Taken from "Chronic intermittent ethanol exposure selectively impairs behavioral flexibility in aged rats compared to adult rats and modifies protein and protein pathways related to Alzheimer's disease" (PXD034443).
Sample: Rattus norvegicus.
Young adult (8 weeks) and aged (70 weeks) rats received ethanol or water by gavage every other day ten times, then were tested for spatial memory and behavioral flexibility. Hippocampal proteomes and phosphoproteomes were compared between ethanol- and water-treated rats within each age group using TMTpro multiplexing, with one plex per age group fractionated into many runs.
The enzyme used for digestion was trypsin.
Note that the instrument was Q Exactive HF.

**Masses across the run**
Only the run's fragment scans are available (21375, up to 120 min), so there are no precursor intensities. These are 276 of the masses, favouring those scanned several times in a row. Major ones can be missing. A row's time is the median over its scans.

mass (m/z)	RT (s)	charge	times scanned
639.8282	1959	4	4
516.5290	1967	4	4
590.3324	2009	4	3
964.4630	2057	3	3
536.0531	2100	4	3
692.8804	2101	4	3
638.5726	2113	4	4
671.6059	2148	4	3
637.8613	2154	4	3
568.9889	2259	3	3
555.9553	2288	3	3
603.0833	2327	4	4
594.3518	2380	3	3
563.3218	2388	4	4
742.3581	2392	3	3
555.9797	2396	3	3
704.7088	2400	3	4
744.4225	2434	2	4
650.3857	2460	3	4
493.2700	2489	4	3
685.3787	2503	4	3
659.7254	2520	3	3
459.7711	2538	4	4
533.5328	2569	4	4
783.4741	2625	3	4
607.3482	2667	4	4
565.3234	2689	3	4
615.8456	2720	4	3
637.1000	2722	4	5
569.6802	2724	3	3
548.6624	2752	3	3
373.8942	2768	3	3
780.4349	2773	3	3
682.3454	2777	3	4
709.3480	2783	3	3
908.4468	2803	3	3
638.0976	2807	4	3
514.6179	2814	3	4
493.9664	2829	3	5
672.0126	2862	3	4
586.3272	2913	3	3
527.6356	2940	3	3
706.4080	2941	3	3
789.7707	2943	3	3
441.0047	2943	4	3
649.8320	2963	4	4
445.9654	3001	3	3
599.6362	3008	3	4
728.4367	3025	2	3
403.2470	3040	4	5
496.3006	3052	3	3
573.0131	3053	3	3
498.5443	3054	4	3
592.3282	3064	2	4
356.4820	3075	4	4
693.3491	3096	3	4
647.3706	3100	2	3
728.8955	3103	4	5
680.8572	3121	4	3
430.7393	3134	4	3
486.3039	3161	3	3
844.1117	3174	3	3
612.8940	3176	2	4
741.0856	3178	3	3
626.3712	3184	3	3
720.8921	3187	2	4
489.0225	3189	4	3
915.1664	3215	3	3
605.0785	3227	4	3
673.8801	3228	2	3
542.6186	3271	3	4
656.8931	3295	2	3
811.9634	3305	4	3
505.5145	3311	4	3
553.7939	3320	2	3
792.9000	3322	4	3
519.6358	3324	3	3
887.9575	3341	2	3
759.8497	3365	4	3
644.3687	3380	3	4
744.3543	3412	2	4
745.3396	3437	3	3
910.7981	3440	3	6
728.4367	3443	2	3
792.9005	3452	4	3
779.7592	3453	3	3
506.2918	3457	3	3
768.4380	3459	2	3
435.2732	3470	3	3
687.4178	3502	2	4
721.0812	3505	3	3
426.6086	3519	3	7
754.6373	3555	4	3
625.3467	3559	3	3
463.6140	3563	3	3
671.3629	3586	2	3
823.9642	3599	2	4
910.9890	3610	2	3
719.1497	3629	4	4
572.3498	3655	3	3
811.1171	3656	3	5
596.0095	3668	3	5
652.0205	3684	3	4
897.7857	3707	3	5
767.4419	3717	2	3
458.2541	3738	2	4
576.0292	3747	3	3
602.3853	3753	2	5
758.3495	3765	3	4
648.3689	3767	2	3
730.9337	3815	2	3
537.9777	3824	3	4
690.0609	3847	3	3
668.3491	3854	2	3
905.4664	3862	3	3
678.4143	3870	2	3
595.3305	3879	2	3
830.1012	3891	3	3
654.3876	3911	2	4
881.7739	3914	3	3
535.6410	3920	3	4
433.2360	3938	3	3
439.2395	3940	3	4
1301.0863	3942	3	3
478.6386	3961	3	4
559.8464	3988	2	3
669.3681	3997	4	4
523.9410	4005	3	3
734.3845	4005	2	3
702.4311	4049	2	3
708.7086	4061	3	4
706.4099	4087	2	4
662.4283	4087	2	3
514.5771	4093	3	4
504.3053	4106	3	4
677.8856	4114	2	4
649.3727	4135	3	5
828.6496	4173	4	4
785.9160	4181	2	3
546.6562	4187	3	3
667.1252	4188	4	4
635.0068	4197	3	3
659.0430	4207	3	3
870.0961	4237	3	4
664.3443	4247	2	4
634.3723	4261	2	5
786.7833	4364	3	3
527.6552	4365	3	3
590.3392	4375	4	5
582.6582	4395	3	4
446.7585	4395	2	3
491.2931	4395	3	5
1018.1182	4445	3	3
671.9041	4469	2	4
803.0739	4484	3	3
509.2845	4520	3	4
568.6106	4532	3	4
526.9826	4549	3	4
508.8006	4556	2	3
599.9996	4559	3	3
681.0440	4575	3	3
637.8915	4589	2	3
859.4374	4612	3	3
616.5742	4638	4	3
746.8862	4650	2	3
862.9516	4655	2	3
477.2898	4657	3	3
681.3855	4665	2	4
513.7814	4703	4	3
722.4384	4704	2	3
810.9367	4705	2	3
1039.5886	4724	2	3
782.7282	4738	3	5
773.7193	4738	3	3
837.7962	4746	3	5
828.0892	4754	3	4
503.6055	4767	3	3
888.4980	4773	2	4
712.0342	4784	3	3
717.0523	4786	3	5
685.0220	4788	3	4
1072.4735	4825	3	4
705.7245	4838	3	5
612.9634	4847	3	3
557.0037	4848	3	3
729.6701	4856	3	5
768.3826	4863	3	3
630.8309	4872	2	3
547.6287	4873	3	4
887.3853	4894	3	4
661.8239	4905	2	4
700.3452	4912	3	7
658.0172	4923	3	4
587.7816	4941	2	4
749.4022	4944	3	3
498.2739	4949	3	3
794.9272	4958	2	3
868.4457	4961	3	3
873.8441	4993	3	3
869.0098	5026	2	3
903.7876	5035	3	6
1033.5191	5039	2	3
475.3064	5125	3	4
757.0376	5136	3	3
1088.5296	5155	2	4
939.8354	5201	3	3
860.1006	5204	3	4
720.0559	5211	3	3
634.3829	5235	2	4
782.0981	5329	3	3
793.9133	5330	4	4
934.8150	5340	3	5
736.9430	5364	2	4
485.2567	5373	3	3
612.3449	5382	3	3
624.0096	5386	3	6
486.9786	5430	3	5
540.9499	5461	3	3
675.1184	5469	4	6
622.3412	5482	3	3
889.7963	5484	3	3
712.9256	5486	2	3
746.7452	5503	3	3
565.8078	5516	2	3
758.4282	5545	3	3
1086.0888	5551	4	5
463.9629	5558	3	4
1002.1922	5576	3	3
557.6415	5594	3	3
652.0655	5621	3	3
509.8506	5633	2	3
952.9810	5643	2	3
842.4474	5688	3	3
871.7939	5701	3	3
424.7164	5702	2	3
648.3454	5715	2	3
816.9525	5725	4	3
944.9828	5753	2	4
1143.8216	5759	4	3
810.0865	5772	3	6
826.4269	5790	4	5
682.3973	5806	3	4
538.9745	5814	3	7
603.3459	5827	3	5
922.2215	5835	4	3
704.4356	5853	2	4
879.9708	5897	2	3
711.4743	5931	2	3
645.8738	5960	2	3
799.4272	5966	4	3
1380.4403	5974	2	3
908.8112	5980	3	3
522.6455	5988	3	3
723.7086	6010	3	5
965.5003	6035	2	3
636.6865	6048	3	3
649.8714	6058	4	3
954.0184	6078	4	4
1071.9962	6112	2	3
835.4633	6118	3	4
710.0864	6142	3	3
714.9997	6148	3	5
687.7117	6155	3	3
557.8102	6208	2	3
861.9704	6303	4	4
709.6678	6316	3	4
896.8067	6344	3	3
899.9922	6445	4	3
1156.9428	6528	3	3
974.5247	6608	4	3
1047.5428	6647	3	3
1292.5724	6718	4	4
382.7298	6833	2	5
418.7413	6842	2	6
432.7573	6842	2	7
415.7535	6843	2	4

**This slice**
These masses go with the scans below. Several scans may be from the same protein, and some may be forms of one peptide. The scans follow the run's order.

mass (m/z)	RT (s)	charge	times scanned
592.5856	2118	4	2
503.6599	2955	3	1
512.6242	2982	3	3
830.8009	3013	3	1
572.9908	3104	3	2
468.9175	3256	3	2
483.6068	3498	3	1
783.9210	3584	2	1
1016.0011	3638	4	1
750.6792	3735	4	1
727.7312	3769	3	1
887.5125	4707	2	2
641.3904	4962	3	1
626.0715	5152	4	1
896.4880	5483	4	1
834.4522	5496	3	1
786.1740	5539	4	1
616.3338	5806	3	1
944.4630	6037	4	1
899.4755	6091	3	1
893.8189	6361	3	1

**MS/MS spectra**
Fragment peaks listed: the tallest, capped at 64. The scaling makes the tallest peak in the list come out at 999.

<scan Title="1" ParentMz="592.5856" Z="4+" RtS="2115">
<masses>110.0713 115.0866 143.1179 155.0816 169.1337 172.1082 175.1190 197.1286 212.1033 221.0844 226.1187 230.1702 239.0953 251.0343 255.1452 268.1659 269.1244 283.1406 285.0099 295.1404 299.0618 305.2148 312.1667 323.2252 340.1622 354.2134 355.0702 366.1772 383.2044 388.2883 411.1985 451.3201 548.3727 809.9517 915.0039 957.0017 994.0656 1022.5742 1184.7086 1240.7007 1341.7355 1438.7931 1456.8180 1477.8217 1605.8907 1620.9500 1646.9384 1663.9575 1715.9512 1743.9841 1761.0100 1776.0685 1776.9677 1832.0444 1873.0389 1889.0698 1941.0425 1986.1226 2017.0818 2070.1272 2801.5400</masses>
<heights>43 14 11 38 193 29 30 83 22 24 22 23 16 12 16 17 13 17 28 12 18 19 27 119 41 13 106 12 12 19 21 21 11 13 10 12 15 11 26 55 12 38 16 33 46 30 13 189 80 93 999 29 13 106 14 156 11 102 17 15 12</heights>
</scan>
Rank 1: unidentified

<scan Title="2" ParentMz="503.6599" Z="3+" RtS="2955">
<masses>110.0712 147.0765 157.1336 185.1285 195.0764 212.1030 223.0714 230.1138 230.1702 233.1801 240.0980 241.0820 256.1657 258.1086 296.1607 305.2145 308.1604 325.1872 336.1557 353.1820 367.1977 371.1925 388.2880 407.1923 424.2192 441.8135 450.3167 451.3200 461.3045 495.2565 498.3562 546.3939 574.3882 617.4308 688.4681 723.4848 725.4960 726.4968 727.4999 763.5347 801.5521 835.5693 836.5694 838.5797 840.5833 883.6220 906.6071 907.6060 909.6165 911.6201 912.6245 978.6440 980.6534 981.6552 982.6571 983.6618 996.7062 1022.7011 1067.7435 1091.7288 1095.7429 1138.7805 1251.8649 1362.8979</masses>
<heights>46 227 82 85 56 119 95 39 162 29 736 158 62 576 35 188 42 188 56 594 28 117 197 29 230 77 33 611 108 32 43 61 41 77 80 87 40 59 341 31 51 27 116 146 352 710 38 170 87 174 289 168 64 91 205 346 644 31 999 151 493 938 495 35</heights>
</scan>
Rank 1: EQLAALK(+304.21)K(+304.21)
Est. probability: 0.99
Competing matches: none
Identified fragments:
  451.3200 y1 +K(+304.21)
  883.6220 y2 +K(+304.21)
  996.7062 y3 +L
  1067.7435 y4 +A
  1138.7805 y5 +A
  1251.8649 y6 +L
  258.1086 b2 +EQ
  371.1925 b3 +L
  1362.8979 y7-NH3
  240.0980 b2-H2O
  241.0820 b2-NH3
  353.1820 b3-H2O
  424.2192 b4-H2O
  495.2565 b5-H2O
  230.1138 a2
  157.1336 int LA-CO
  185.1285 int LA
  256.1657 int LAA
  546.3939 int LK(+304.21)
  617.4308 int ALK(+304.21)
  688.4681 int AALK(+304.21)
  305.2145 whole tag

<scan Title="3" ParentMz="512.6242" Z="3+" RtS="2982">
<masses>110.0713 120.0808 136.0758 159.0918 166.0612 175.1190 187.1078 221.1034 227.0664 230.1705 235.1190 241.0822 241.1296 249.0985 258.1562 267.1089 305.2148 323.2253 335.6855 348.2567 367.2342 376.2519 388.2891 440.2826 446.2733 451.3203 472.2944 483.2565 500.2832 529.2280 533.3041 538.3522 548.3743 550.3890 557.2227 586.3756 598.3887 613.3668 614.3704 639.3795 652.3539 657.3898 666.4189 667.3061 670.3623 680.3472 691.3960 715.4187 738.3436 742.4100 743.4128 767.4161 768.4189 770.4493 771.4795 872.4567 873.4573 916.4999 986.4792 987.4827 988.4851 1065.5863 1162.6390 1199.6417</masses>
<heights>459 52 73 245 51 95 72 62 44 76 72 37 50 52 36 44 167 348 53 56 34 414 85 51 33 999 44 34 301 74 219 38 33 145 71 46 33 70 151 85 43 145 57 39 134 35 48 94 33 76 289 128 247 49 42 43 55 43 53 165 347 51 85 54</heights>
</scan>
Rank 1: TRLELEEDVK(+304.21)
Est. probability: 0.99
Competing matches: none
Identified fragments:
  451.3203 y1 +K(+304.21)
  550.3890 y2 +V
  258.1562 b2 +TR
  500.2832 b4 +LE
  613.3668 b5 +L
  742.4100 b6 +E
  986.4792 b8 +ED
  241.1296 b2-NH3
  483.2565 b4-NH3
  305.2148 whole tag

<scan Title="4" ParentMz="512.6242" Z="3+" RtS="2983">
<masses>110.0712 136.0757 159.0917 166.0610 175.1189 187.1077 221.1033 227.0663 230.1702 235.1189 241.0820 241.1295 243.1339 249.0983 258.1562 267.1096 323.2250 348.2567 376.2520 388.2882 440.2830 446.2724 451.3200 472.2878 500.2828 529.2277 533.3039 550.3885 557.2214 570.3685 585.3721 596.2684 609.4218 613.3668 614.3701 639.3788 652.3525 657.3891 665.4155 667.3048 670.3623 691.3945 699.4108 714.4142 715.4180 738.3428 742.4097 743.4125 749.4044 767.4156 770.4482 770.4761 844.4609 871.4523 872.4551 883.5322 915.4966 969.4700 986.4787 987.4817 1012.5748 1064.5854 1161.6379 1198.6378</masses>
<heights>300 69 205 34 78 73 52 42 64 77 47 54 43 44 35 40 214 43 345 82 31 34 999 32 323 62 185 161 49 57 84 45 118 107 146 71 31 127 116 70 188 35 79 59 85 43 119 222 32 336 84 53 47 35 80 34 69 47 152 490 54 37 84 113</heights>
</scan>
The same precursor as scan 3 and at about the same time. The peaks in common include that scan's b2, b4, b5, b6, b8, y1 and y2.
Rank 1: TRLELEEDVK(+304.21)
Est. probability: 0.99
Competing matches: none
Identified fragments:
  451.3200 y1 +K(+304.21)
  550.3885 y2 +V
  665.4155 y3 +D
  258.1562 b2 +TR
  500.2828 b4 +LE
  613.3668 b5 +L
  742.4097 b6 +E
  871.4523 b7 +E
  986.4787 b8 +D
  241.1295 b2-NH3
  472.2878 a4
  585.3721 a5
  714.4142 a6

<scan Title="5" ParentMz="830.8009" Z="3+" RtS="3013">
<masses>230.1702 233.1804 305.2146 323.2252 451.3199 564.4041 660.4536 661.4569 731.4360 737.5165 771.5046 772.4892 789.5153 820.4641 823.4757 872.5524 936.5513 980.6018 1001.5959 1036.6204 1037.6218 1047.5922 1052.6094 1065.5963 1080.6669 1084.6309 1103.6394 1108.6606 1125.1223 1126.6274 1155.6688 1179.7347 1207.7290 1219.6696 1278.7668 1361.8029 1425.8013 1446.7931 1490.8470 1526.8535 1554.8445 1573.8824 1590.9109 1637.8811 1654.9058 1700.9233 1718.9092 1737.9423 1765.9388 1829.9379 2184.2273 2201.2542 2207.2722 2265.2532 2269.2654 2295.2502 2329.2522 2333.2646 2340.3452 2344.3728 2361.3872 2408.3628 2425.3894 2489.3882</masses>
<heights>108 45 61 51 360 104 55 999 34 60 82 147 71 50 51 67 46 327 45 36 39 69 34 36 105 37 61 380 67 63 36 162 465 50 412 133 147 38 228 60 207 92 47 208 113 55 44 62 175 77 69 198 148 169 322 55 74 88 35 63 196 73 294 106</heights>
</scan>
Rank 1: (+304.21)-K(+304.21)QDGAVAM(+15.99)EM(+15.99)QPLK(+304.21)
Est. probability: 0.99
Competing matches: none
Identified fragments:
  451.3199 y1 +K(+304.21)
  564.4041 y2 +L
  661.4569 y3 +P
  789.5153 y4 +Q
  936.5513 y5 +M(+15.99)
  1065.5963 y6 +E
  737.5165 b1 +(+304.21)-K(+304.21)
  980.6018 b3 +QD
  1037.6218 b4 +G
  1108.6606 b5 +A
  1207.7290 b6 +V
  1278.7668 b7 +A
  1425.8013 b8 +M(+15.99)
  1554.8445 b9 +E
  1829.9379 b11 +M(+15.99)Q
  771.5046 y4-H2O
  772.4892 y4-NH3
  872.5524 y5-CH4SO
  1001.5959 y6-CH4SO
  1047.5922 y6-H2O
  1219.6696 y8-CH4SO
  1446.7931 y11-CH4SO
  1361.8029 b8-CH4SO
  1490.8470 b9-CH4SO
  1637.8811 b10-CH4SO
  1765.9388 b11-CH4SO
  1080.6669 a5
  1179.7347 a6
  1526.8535 a9
  305.2146 whole tag

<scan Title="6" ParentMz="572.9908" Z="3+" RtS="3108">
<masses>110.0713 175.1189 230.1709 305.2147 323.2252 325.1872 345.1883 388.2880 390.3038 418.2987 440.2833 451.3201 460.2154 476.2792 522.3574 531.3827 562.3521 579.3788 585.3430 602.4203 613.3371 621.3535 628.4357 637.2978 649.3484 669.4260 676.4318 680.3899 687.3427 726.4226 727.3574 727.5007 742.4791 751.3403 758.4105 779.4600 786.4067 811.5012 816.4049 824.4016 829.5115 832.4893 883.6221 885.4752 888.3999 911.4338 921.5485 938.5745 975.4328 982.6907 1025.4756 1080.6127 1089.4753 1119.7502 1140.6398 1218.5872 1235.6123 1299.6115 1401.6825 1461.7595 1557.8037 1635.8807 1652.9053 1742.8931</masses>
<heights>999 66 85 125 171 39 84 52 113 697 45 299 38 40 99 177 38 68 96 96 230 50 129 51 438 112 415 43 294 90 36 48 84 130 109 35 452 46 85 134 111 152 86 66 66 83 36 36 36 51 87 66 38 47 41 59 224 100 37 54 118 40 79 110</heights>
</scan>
Rank 1: (+304.21)-TGGEHVYFAK(+304.21)
Est. probability: 0.99
Competing matches: none
Identified fragments:
  451.3201 y1 +K(+304.21)
  522.3574 y2 +A
  669.4260 y3 +F
  832.4893 y4 +Y
  649.3484 b4
  786.4067 b5 +H
  885.4752 b6 +V
  621.3535 a4
  758.4105 a5
  110.0713 Imm-H
  305.2147 whole tag
Likely interfering peptide: (+304.21)-IPLNSHNLDM(+15.99)SR/3 at m/z 572.97, with y1 175.1189, b3 628.4357, y5 637.2978, b4 742.4791, y6 751.3403, b5 829.5115, y7 888.3999, y8 975.4328, b7 1080.6127, y9 1089.4753, y11 1299.6115

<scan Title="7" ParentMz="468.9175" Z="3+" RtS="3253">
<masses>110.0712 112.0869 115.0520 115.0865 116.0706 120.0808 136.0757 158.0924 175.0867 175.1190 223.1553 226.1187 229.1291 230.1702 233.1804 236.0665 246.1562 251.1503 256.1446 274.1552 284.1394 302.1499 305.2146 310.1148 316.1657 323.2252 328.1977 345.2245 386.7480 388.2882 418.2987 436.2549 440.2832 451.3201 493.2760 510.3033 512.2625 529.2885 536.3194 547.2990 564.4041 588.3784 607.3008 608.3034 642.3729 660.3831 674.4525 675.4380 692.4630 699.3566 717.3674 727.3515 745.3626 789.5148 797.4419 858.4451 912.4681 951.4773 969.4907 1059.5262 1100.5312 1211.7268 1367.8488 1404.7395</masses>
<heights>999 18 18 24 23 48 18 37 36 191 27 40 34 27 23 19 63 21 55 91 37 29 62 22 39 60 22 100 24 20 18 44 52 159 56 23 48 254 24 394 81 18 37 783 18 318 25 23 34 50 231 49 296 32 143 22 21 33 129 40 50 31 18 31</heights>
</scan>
Rank 1: unassigned

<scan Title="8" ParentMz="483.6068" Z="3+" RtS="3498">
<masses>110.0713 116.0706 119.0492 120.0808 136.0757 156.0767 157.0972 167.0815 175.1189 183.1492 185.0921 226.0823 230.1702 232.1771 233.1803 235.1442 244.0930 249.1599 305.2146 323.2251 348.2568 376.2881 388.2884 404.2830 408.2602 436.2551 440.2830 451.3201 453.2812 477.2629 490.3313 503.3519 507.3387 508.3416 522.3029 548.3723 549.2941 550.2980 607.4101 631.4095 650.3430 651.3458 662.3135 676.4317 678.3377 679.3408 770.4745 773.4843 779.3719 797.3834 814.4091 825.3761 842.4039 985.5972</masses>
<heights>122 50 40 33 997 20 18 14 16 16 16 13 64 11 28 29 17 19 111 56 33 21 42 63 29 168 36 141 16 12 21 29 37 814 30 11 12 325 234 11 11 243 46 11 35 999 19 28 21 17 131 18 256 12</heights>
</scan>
Rank 1: (+304.21)-MNEYVGK(+304.21)
Est. probability: 0.99
Competing matches: none
Identified fragments:
  451.3201 y1 +K(+304.21)
  508.3416 y2 +G
  607.4101 y3 +V
  770.4745 y4 +Y
  436.2551 b1 +(+304.21)-M
  550.2980 b2 +N
  679.3408 b3 +E
  842.4039 b4 +Y
  490.3313 y2-H2O
  662.3135 b3-NH3
  825.3761 b4-NH3
  408.2602 a1
  522.3029 a2
  651.3458 a3
  814.4091 a4
  157.0972 int VG
  226.0823 int NE-H2O
  244.0930 int NE
  136.0757 Imm-Y
  305.2146 whole tag

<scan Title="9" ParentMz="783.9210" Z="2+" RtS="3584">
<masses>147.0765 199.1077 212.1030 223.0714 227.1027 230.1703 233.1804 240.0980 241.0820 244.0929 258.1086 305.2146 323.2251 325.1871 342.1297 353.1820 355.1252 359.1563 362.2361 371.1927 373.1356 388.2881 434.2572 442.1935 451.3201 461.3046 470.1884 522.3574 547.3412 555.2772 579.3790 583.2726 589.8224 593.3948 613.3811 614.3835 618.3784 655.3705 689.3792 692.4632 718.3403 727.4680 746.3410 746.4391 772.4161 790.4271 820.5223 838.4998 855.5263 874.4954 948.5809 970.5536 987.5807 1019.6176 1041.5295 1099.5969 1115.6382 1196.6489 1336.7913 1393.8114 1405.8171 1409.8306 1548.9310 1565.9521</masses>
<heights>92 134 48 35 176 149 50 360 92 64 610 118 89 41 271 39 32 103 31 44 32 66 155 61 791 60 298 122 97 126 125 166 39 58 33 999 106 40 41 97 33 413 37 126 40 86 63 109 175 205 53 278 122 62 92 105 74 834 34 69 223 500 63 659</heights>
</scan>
Rank 1: EQIPEDQLYK(+304.21)
Est. probability: 0.99
Competing matches: none
Identified fragments:
  451.3201 y1 +K(+304.21)
  614.3835 y2 +Y
  727.4680 y3 +L
  855.5263 y4 +Q
  970.5536 y5 +D
  1099.5969 y6 +E
  1196.6489 y7 +P
  655.3705 y8^2 +I
  258.1086 b2 +EQ
  371.1927 b3 +I
  838.4998 y4-NH3
  589.8224 y7-H2O^2
  240.0980 b2-H2O
  241.0820 b2-NH3
  353.1820 b3-H2O
  199.1077 int PE-CO
  227.1027 int PE
  244.0929 int DQ
  342.1297 int PED
  355.1252 int EDQ-H2O
  373.1356 int EDQ
  470.1884 int PEDQ
  583.2726 int PEDQL
  746.3410 int PEDQLY
  305.2146 whole tag

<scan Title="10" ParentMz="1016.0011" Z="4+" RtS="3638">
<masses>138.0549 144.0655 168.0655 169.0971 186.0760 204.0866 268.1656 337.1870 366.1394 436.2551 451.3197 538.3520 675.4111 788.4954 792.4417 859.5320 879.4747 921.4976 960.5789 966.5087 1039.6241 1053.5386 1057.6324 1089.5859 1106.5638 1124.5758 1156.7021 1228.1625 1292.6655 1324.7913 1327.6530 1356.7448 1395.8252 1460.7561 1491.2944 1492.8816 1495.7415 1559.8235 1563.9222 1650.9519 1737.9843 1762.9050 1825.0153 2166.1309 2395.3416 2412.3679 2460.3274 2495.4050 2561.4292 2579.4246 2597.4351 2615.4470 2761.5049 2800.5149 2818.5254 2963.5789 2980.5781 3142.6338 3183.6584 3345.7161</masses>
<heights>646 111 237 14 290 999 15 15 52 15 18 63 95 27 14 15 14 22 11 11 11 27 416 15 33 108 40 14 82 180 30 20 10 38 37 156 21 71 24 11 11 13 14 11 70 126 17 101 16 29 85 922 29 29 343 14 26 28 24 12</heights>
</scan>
Rank 1: none found

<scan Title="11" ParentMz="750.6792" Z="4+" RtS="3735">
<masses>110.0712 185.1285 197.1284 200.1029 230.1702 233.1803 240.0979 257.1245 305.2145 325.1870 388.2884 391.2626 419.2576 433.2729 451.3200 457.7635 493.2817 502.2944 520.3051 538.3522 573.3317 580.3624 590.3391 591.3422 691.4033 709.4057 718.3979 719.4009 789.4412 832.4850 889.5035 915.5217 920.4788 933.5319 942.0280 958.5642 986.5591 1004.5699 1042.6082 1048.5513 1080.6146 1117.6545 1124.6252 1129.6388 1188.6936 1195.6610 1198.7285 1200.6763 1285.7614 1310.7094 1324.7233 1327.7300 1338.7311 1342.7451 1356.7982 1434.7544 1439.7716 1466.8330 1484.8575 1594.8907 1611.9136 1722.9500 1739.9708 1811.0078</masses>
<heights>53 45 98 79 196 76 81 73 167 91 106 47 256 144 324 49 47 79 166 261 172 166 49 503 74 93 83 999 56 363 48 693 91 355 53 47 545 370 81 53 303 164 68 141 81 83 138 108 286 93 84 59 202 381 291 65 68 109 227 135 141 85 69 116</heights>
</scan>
Rank 1: (+304.21)-QSAQLTALAAQQQASGK(+304.21)EEK(+304.21)
Est. probability: 0.99
Competing matches: none
Identified fragments:
  451.3200 y1 +K(+304.21)
  580.3624 y2 +E
  709.4057 y3 +E
  1198.7285 y5 +GK(+304.21)
  1285.7614 y6 +S
  1356.7982 y7 +A
  1484.8575 y8 +Q
  942.0280 y12^2
  433.2729 b1 +(+304.21)-Q
  520.3051 b2 +S
  591.3422 b3 +A
  719.4009 b4 +Q
  832.4850 b5 +L
  933.5319 b6 +T
  1004.5699 b7 +A
  1117.6545 b8 +L
  1188.6936 b9 +A
  1594.8907 y9-H2O
  1722.9500 y10-H2O
  502.2944 b2-H2O
  573.3317 b3-H2O
  915.5217 b6-H2O
  986.5591 b7-H2O
  691.4033 a4
  185.1285 int AL
  200.1029 int AQ
  257.1245 int QQ
  305.2145 whole tag

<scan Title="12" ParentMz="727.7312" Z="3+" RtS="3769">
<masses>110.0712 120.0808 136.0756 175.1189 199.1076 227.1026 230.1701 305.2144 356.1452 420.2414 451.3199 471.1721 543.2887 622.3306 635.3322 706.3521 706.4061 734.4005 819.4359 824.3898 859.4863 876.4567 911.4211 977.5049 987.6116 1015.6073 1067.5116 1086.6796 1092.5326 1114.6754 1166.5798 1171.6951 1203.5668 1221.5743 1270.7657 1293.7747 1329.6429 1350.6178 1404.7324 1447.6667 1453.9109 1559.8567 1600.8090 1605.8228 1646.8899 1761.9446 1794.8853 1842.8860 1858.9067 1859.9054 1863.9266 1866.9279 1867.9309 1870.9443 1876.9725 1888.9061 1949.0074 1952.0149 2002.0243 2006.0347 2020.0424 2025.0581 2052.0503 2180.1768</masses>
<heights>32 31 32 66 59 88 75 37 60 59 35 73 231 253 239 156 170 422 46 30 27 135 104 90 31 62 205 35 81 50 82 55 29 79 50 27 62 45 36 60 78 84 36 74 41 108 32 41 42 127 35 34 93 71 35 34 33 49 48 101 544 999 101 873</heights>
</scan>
Rank 1: (+304.21)-DK(+304.21)YVGVSSDSVGGFR
Est. probability: 0.99
Competing matches: none
Identified fragments:
  175.1189 y1 +R
  622.3306 y6
  824.3898 y8 +SD
  911.4211 y9 +S
  1067.5116 y11 +GV
  1166.5798 y12 +V
  1329.6429 y13 +Y
  1761.9446 y14 +K(+304.21)
  420.2414 b1 +(+304.21)-D
  1015.6073 b3 +K(+304.21)Y
  1114.6754 b4 +V
  1171.6951 b5 +G
  1270.7657 b6 +V
  1559.8567 b9 +SSD
  1646.8899 b10 +S
  987.6116 a3
  1086.6796 a4
  120.0808 Imm-F
  136.0756 Imm-Y
  305.2144 whole tag

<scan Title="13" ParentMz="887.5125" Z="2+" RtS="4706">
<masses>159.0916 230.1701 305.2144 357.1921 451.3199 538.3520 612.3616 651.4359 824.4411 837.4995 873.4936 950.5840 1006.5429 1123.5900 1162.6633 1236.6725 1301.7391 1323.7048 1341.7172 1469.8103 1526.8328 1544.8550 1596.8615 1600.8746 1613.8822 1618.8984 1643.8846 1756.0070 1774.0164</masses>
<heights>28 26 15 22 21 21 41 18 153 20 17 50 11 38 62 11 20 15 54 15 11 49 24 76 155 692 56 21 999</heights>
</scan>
Rank 1: LGWVRPDLGELSK(+304.21)
Est. probability: 0.99
Competing matches: none
Identified fragments:
  451.3199 y1 +K(+304.21)
  538.3520 y2 +S
  651.4359 y3 +L
  837.4995 y5 +GE
  950.5840 y6 +L
  1162.6633 y8 +PD
  357.1921 b3 +LGW
  612.3616 b5 +VR
  824.4411 b7 +PD
  1123.5900 b10 +LGE
  1236.6725 b11 +L
  1323.7048 b12 +S
  1301.7391 y9-NH3
  1774.0164 prec
  159.0916 Imm-W
  305.2144 whole tag

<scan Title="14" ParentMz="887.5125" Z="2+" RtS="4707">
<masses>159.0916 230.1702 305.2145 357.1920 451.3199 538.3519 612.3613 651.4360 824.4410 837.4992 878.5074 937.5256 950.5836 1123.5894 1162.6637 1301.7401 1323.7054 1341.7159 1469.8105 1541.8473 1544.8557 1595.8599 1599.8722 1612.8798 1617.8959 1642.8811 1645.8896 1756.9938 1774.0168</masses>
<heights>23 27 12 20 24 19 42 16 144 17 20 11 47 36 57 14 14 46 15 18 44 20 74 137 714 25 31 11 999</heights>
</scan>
The same precursor as scan 13 and at about the same time. Recurring here: scan 13's b10, b12, y1, y2, y3, y5, y6 and y8.
Rank 1: LGWVRPDLGELSK(+304.21)
Est. probability: 0.99
Competing matches: none
Identified fragments:
  451.3199 y1 +K(+304.21)
  538.3519 y2 +S
  651.4360 y3 +L
  837.4992 y5 +GE
  950.5836 y6 +L
  1162.6637 y8 +PD
  357.1920 b3 +LGW
  612.3613 b5 +VR
  824.4410 b7 +PD
  937.5256 b8 +L
  1123.5894 b10 +GE
  1323.7054 b12 +LS
  1301.7401 y9-NH3
  878.5074 prec-H2O^2
  1774.0168 prec
  159.0916 Imm-W
  305.2145 whole tag

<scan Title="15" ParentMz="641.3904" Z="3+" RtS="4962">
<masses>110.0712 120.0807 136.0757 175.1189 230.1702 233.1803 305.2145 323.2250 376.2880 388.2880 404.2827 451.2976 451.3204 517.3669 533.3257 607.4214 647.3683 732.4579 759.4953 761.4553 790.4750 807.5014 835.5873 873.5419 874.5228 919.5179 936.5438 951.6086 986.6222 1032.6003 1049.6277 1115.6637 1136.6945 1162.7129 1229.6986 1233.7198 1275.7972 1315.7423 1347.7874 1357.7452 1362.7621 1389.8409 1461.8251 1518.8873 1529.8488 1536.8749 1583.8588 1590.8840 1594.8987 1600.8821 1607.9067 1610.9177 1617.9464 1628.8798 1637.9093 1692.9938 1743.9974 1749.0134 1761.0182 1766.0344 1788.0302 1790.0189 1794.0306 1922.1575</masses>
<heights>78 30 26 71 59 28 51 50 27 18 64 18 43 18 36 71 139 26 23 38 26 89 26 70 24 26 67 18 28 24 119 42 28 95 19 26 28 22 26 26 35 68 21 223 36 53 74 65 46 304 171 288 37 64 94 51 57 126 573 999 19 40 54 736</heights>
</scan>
Rank 1: (+304.21)-VENLLLEAEK(+304.21)R
Est. probability: 0.99
Competing matches: none
Identified fragments:
  175.1189 y1 +R
  607.4214 y2 +K(+304.21)
  807.5014 y4 +AE
  936.5438 y5 +E
  1049.6277 y6 +L
  1162.7129 y7 +L
  1275.7972 y8 +L
  1389.8409 y9 +N
  1518.8873 y10 +E
  404.2827 b1 +(+304.21)-V
  533.3257 b2 +E
  647.3683 b3 +N
  873.5419 b5 +LL
  986.6222 b6 +L
  1115.6637 b7 +E
  1315.7423 b9 +AE
  874.5228 b10^2 +K(+304.21)
  790.4750 y4-NH3
  919.5179 y5-NH3
  1032.6003 y6-NH3
  376.2880 a1
  1922.1575 prec
  305.2145 whole tag

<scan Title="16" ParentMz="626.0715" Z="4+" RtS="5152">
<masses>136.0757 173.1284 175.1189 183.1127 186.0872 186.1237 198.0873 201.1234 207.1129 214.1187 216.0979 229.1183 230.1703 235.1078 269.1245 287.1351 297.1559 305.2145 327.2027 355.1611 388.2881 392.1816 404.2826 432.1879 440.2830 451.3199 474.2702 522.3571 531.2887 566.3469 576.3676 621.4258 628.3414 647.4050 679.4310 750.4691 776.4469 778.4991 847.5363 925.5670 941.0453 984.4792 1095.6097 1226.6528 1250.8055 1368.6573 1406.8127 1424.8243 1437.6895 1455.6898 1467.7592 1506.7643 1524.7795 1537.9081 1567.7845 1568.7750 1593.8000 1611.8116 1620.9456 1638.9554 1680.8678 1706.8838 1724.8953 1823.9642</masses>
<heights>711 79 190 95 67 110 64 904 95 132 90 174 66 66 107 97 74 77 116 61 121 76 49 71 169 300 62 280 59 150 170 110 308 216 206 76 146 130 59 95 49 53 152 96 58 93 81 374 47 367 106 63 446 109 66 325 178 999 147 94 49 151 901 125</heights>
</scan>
Rank 1: none found

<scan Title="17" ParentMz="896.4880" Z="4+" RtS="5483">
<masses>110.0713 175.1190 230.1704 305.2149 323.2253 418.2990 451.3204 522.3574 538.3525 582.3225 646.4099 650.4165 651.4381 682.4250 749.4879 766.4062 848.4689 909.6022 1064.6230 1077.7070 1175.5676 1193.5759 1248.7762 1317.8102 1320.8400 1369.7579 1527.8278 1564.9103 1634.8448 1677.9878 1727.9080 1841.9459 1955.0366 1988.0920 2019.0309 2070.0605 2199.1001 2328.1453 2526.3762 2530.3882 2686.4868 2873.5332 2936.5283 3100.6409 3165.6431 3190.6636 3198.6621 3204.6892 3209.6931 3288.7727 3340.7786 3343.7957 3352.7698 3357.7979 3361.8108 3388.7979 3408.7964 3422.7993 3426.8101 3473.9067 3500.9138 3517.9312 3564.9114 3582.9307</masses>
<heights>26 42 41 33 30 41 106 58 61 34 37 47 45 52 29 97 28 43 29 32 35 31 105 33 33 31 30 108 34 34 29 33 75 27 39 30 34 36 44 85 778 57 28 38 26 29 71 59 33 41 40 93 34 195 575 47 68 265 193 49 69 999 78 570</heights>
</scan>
Rank 1: (+304.21)-IIDK(+304.21)LEEDINSSM(+15.99)TNSTAASRPPVTLR
Est. probability: 0.90
Competing matches: none
Identified fragments:
  175.1190 y1 +R
  682.4250 y6
  1369.7579 y13
  2019.0309 y19
  3165.6431 y26
  418.2990 b1 +(+304.21)-I
  646.4099 b3 +ID
  1320.8400 b6 +K(+304.21)LE
  1564.9103 b8 +ED
  1677.9878 b9 +I
  3408.7964 b26
  1727.9080 y17-CH4SO
  1841.9459 y18-CH4SO
  1955.0366 y19-CH4SO
  2070.0605 y20-CH4SO
  2199.1001 y21-CH4SO
  2328.1453 y22-CH4SO
  2873.5332 y24-CH4SO
  3582.9307 prec
  305.2149 whole tag

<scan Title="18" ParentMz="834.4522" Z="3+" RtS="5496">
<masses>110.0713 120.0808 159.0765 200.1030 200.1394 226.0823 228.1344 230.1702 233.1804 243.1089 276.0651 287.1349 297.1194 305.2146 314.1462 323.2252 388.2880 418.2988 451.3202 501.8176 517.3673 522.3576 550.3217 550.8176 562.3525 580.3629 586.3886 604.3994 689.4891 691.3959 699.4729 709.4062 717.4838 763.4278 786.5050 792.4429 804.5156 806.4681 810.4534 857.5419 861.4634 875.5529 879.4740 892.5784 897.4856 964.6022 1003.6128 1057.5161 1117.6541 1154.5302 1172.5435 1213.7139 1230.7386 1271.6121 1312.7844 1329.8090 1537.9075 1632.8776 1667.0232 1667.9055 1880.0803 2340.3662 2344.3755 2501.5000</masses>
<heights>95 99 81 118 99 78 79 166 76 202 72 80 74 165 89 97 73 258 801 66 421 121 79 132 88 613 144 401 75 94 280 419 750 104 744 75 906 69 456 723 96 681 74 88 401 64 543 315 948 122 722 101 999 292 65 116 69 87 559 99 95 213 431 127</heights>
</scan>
Rank 1: (+304.21)-LVSLSAQNLVDC(+57.02)STEEK(+304.21)
Est. probability: 0.99
Competing matches: none
Identified fragments:
  451.3202 y1 +K(+304.21)
  580.3629 y2 +E
  709.4062 y3 +E
  810.4534 y4 +T
  897.4856 y5 +S
  1057.5161 y6 +C(+57.02)
  1172.5435 y7 +D
  1271.6121 y8 +V
  418.2988 b1 +(+304.21)-L
  517.3673 b2 +V
  604.3994 b3 +S
  717.4838 b4 +L
  804.5156 b5 +S
  875.5529 b6 +A
  1003.6128 b7 +Q
  1117.6541 b8 +N
  1230.7386 b9 +L
  1329.8090 b10 +V
  562.3525 y2-H2O
  691.3959 y3-H2O
  792.4429 y4-H2O
  879.4740 y5-H2O
  1154.5302 y7-H2O
  586.3886 b3-H2O
  699.4729 b4-H2O
  786.5050 b5-H2O
  857.5419 b6-H2O
  1213.7139 b9-NH3
  1312.7844 b10-NH3
  689.4891 a4
  159.0765 int SA
  200.1030 int AQ
  200.1394 int NL-CO
  228.1344 int NL
  243.1089 int QN
  276.0651 int DC(+57.02)
  287.1349 int SAQ
  314.1462 int AQN
  305.2146 whole tag

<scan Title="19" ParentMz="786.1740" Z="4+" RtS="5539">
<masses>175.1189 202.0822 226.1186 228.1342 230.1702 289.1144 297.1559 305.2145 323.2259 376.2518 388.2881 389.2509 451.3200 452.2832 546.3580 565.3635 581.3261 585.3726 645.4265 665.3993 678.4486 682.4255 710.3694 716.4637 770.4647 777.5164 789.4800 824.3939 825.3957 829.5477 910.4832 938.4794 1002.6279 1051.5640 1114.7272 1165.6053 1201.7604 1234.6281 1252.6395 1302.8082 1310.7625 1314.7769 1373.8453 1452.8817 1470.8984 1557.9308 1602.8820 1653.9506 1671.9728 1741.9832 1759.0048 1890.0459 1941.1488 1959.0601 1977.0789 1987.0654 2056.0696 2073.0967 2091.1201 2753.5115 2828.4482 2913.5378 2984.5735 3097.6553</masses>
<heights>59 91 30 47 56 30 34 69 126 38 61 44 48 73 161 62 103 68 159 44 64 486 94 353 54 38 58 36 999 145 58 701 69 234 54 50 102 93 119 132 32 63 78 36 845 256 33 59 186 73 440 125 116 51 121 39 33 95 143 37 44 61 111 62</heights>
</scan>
Rank 1: (+304.21)-FEEDIINSMSNSPATSK(+304.21)PPVTLR
Est. probability: 0.99
Competing matches: none
Identified fragments:
  175.1189 y1 +R
  389.2509 y3 +TL
  585.3726 y5 +PV
  682.4255 y6 +P
  1114.7272 y7 +K(+304.21)
  1201.7604 y8 +S
  1302.8082 y9 +T
  1373.8453 y10 +A
  1470.8984 y11 +P
  1557.9308 y12 +S
  1671.9728 y13 +N
  1759.0048 y14 +S
  1890.0459 y15 +M
  1977.0789 y16 +S
  2091.1201 y17 +N
  452.2832 b1 +(+304.21)-F
  581.3261 b2 +E
  710.3694 b3 +E
  825.3957 b4 +D
  938.4794 b5 +I
  1051.5640 b6 +I
  1165.6053 b7 +N
  1252.6395 b8 +S
  665.3993 y6-NH3
  1452.8817 y11-H2O
  770.4647 y12-H2O^2
  1653.9506 y13-H2O
  1741.9832 y14-NH3
  1959.0601 y16-H2O
  2073.0967 y17-H2O
  1234.6281 b8-H2O
  910.4832 a5
  202.0822 int NS
  228.1342 int IN
  289.1144 int SNS
  789.4800 int PATSK(+304.21)
  305.2145 whole tag

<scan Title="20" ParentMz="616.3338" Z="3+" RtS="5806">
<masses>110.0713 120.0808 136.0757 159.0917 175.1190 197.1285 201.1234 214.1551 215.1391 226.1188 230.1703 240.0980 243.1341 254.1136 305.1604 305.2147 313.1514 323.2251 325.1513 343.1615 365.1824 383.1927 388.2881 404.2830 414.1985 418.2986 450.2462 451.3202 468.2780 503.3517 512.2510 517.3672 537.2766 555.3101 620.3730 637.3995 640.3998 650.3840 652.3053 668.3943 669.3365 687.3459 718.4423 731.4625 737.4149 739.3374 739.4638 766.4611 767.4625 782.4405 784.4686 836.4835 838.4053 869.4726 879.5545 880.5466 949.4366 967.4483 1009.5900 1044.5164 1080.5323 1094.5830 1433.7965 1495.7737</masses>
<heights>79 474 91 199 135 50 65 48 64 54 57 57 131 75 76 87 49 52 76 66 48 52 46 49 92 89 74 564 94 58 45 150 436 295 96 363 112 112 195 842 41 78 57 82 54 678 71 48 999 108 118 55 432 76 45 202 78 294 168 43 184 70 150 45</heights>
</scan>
Rank 1: (+304.21)-YSLVLEVSDSGAFR
Est. probability: 0.99
Competing matches: none
Identified fragments:
  175.1190 y1 +R
  450.2462 y4 +GAF
  537.2766 y5 +S
  652.3053 y6 +D
  739.3374 y7 +S
  838.4053 y8 +V
  967.4483 y9 +E
  1080.5323 y10 +L
  468.2780 b1 +(+304.21)-Y
  555.3101 b2 +S
  668.3943 b3 +L
  767.4625 b4 +V
  880.5466 b5 +L
  1009.5900 b6 +E
  305.1604 y2-NH3
  949.4366 y9-H2O
  650.3840 b3-H2O
  640.3998 a3
  739.4638 a4
  201.1234 int SL
  215.1391 int LE-CO
  243.1341 int LE
  120.0808 Imm-F
  136.0757 Imm-Y
  305.2147 whole tag

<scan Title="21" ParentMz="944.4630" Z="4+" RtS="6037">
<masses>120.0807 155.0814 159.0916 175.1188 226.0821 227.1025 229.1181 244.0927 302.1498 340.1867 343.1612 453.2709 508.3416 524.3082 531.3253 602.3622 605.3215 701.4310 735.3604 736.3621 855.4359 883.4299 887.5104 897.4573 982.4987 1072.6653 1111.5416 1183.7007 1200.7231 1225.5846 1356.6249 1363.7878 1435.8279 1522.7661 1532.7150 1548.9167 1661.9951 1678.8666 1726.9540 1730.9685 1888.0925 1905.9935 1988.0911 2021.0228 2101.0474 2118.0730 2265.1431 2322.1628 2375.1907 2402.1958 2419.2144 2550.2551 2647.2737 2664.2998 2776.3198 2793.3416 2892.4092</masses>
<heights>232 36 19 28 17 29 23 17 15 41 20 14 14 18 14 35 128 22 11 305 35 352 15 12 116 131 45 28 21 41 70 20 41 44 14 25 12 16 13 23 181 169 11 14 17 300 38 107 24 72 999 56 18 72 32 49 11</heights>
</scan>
Rank 1: (+304.21)-GGADMFVENMPGFPDNIRPSSSGGYWVAAATIR
Est. probability: 0.99
Competing matches: none
Identified fragments:
  175.1188 y1 +R
  531.3253 y5
  602.3622 y6 +A
  701.4310 y7 +V
  887.5104 y8 +W
  1522.7661 y15
  1678.8666 y16 +R
  1905.9935 y18 +NI
  2021.0228 y19 +D
  2118.0730 y20 +P
  2265.1431 y21 +F
  2322.1628 y22 +G
  2419.2144 y23 +P
  2550.2551 y24 +M
  2664.2998 y25 +N
  2793.3416 y26 +E
  2892.4092 y27 +V
  605.3215 b4
  736.3621 b5 +M
  883.4299 b6 +F
  982.4987 b7 +V
  1111.5416 b8 +E
  1225.5846 b9 +N
  1356.6249 b10 +M
  2101.0474 y20-NH3
  2402.1958 y23-NH3
  2647.2737 y25-NH3
  2776.3198 y26-NH3
  855.4359 a6
  155.0814 int PG
  226.0821 int EN-H2O
  229.1181 int VE
  244.0927 int EN
  302.1498 int PGF
  343.1612 int VEN
  120.0807 Imm-F
  159.0916 Imm-W

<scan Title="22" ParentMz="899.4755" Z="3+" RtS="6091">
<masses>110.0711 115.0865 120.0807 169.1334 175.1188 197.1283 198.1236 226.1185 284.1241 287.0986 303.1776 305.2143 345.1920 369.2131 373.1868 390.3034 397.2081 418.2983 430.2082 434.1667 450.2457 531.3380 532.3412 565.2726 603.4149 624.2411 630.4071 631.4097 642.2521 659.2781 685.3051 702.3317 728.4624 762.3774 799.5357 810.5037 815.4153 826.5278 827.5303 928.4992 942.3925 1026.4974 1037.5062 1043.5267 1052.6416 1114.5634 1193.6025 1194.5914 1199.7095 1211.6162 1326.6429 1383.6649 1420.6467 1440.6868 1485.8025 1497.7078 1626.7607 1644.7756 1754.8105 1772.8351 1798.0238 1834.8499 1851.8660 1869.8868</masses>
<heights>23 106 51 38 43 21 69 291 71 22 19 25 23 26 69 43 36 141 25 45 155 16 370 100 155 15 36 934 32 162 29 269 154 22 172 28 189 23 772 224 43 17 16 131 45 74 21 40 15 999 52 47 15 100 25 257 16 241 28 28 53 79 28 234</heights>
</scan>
Rank 1: (+304.21)-INVPVPQFGGGDPADIIHDFQR
Est. probability: 0.99
Competing matches: none
Identified fragments:
  175.1188 y1 +R
  303.1776 y2 +Q
  450.2457 y3 +F
  565.2726 y4 +D
  702.3317 y5 +H
  815.4153 y6 +I
  928.4992 y7 +I
  1043.5267 y8 +D
  1114.5634 y9 +A
  1211.6162 y10 +P
  1326.6429 y11 +D
  1383.6649 y12 +G
  1440.6868 y13 +G
  1497.7078 y14 +G
  1644.7756 y15 +F
  1772.8351 y16 +Q
  1869.8868 y17 +P
  418.2983 b1 +(+304.21)-I
  532.3412 b2 +N
  631.4097 b3 +V
  728.4624 b4 +P
  827.5303 b5 +V
  1052.6416 b7 +PQ
  1199.7095 b8 +F
  1485.8025 b12
  685.3051 y5-NH3
  1026.4974 y8-NH3
  1193.6025 y10-H2O
  1194.5914 y10-NH3
  1626.7607 y15-H2O
  1754.8105 y16-H2O
  1851.8660 y17-H2O
  810.5037 b5-NH3
  390.3034 a1
  603.4149 a3
  799.5357 a5
  169.1334 int VP-CO
  197.1283 int VP
  198.1236 int PQ-CO
  226.1185 int PQ
  284.1241 int DPA
  287.0986 int GGGD
  373.1868 int PQF
  397.2081 int PADI
  430.2082 int PQFG
  110.0711 Imm-H
  120.0807 Imm-F
  305.2143 whole tag

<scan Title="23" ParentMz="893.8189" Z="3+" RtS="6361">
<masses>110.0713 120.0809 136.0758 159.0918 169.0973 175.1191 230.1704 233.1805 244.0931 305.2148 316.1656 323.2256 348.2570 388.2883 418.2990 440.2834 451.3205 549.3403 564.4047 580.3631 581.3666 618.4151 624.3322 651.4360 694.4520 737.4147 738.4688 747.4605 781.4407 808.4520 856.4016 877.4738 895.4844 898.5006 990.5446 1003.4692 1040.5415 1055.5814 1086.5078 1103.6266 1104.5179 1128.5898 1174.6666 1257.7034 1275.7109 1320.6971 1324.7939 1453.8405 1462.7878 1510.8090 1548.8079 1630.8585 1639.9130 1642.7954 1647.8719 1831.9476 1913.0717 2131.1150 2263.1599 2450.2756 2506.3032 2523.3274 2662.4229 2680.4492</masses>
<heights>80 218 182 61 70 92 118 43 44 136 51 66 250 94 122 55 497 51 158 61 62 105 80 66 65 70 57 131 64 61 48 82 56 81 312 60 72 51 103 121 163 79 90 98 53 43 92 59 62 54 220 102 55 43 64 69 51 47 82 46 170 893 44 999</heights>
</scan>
Rank 1: (+304.21)-SLLEQDLATYITEC(+57.02)SSLK(+304.21)
Est. probability: 0.98
Competing matches: none
Identified fragments:
  451.3205 y1 +K(+304.21)
  564.4047 y2 +L
  651.4360 y3 +S
  738.4688 y4 +S
  898.5006 y5 +C(+57.02)
  1128.5898 y7 +TE
  618.4151 b3 +(+304.21)-SLL
  747.4605 b4 +E
  990.5446 b6 +QD
  1103.6266 b7 +L
  1174.6666 b8 +A
  1275.7109 b9 +T
  1257.7034 b9-H2O
  136.0758 Imm-Y
  305.2148 whole tag

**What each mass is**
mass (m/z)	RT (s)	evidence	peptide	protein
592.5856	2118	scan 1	unlabelled	-
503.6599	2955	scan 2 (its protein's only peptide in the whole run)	EQLAALK(+304.21)K(+304.21)	Atp5if1 (rests on one peptide)
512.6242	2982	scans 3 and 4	TRLELEEDVK(+304.21)	Itm2c
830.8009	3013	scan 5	(+304.21)-K(+304.21)QDGAVAM(+15.99)EM(+15.99)QPLK(+304.21)	Atp2b3
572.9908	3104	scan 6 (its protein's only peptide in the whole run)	(+304.21)-TGGEHVYFAK(+304.21)	Thoc1 (rests on one peptide)
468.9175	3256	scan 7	unlabelled	-
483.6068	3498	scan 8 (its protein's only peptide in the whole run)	(+304.21)-MNEYVGK(+304.21)	Tsc1 (rests on one peptide)
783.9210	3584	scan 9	EQIPEDQLYK(+304.21)	Atp2b3
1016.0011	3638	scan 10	unlabelled	-
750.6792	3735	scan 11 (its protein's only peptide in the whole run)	(+304.21)-QSAQLTALAAQQQASGK(+304.21)EEK(+304.21)	Syap1 (rests on one peptide)
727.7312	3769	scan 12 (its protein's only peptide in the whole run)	(+304.21)-DK(+304.21)YVGVSSDSVGGFR	Clint1 (rests on one peptide)
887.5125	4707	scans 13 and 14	LGWVRPDLGELSK(+304.21)	Ndufa8
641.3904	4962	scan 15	(+304.21)-VENLLLEAEK(+304.21)R	Rock2
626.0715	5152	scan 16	unlabelled	-
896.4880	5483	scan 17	(+304.21)-IIDK(+304.21)LEEDINSSM(+15.99)TNSTAASRPPVTLR	Pcbp1
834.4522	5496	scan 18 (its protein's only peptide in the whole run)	(+304.21)-LVSLSAQNLVDC(+57.02)STEEK(+304.21)	Ctss (rests on one peptide)
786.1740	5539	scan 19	(+304.21)-FEEDIINSMSNSPATSK(+304.21)PPVTLR	a variant or close relative of Pcbp1
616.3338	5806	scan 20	(+304.21)-YSLVLEVSDSGAFR	Apmap
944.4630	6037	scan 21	(+304.21)-GGADMFVENMPGFPDNIRPSSSGGYWVAAATIR	Apmap
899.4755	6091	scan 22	(+304.21)-INVPVPQFGGGDPADIIHDFQR	Itm2c
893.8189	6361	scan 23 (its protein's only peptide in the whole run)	(+304.21)-SLLEQDLATYITEC(+57.02)SSLK(+304.21)	Cit (rests on one peptide)

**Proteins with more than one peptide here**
- Scans 3, 4 and 22: 2 peptides of Integral membrane protein 2C (Itm2c, Q5PQL7). These scans cover residues 112-121 and 131-152 of its 269 residues.
- Scans 5 and 9: 2 peptides of Plasma membrane calcium-transporting ATPase 3 (Atp2b3, Q64568). These scans cover residues 322-335 and 563-572 of its 1258 residues.
- Scans 17 and 19: 2 peptides of Poly(rC) binding protein 1 (Pcbp1, A0A8I6AH91) or of its close relatives.
- Scans 20 and 21: 2 peptides of Adipocyte plasma membrane-associated protein (Apmap, Q7TP48). These scans cover residues 252-284 and 321-334 of its 376 residues.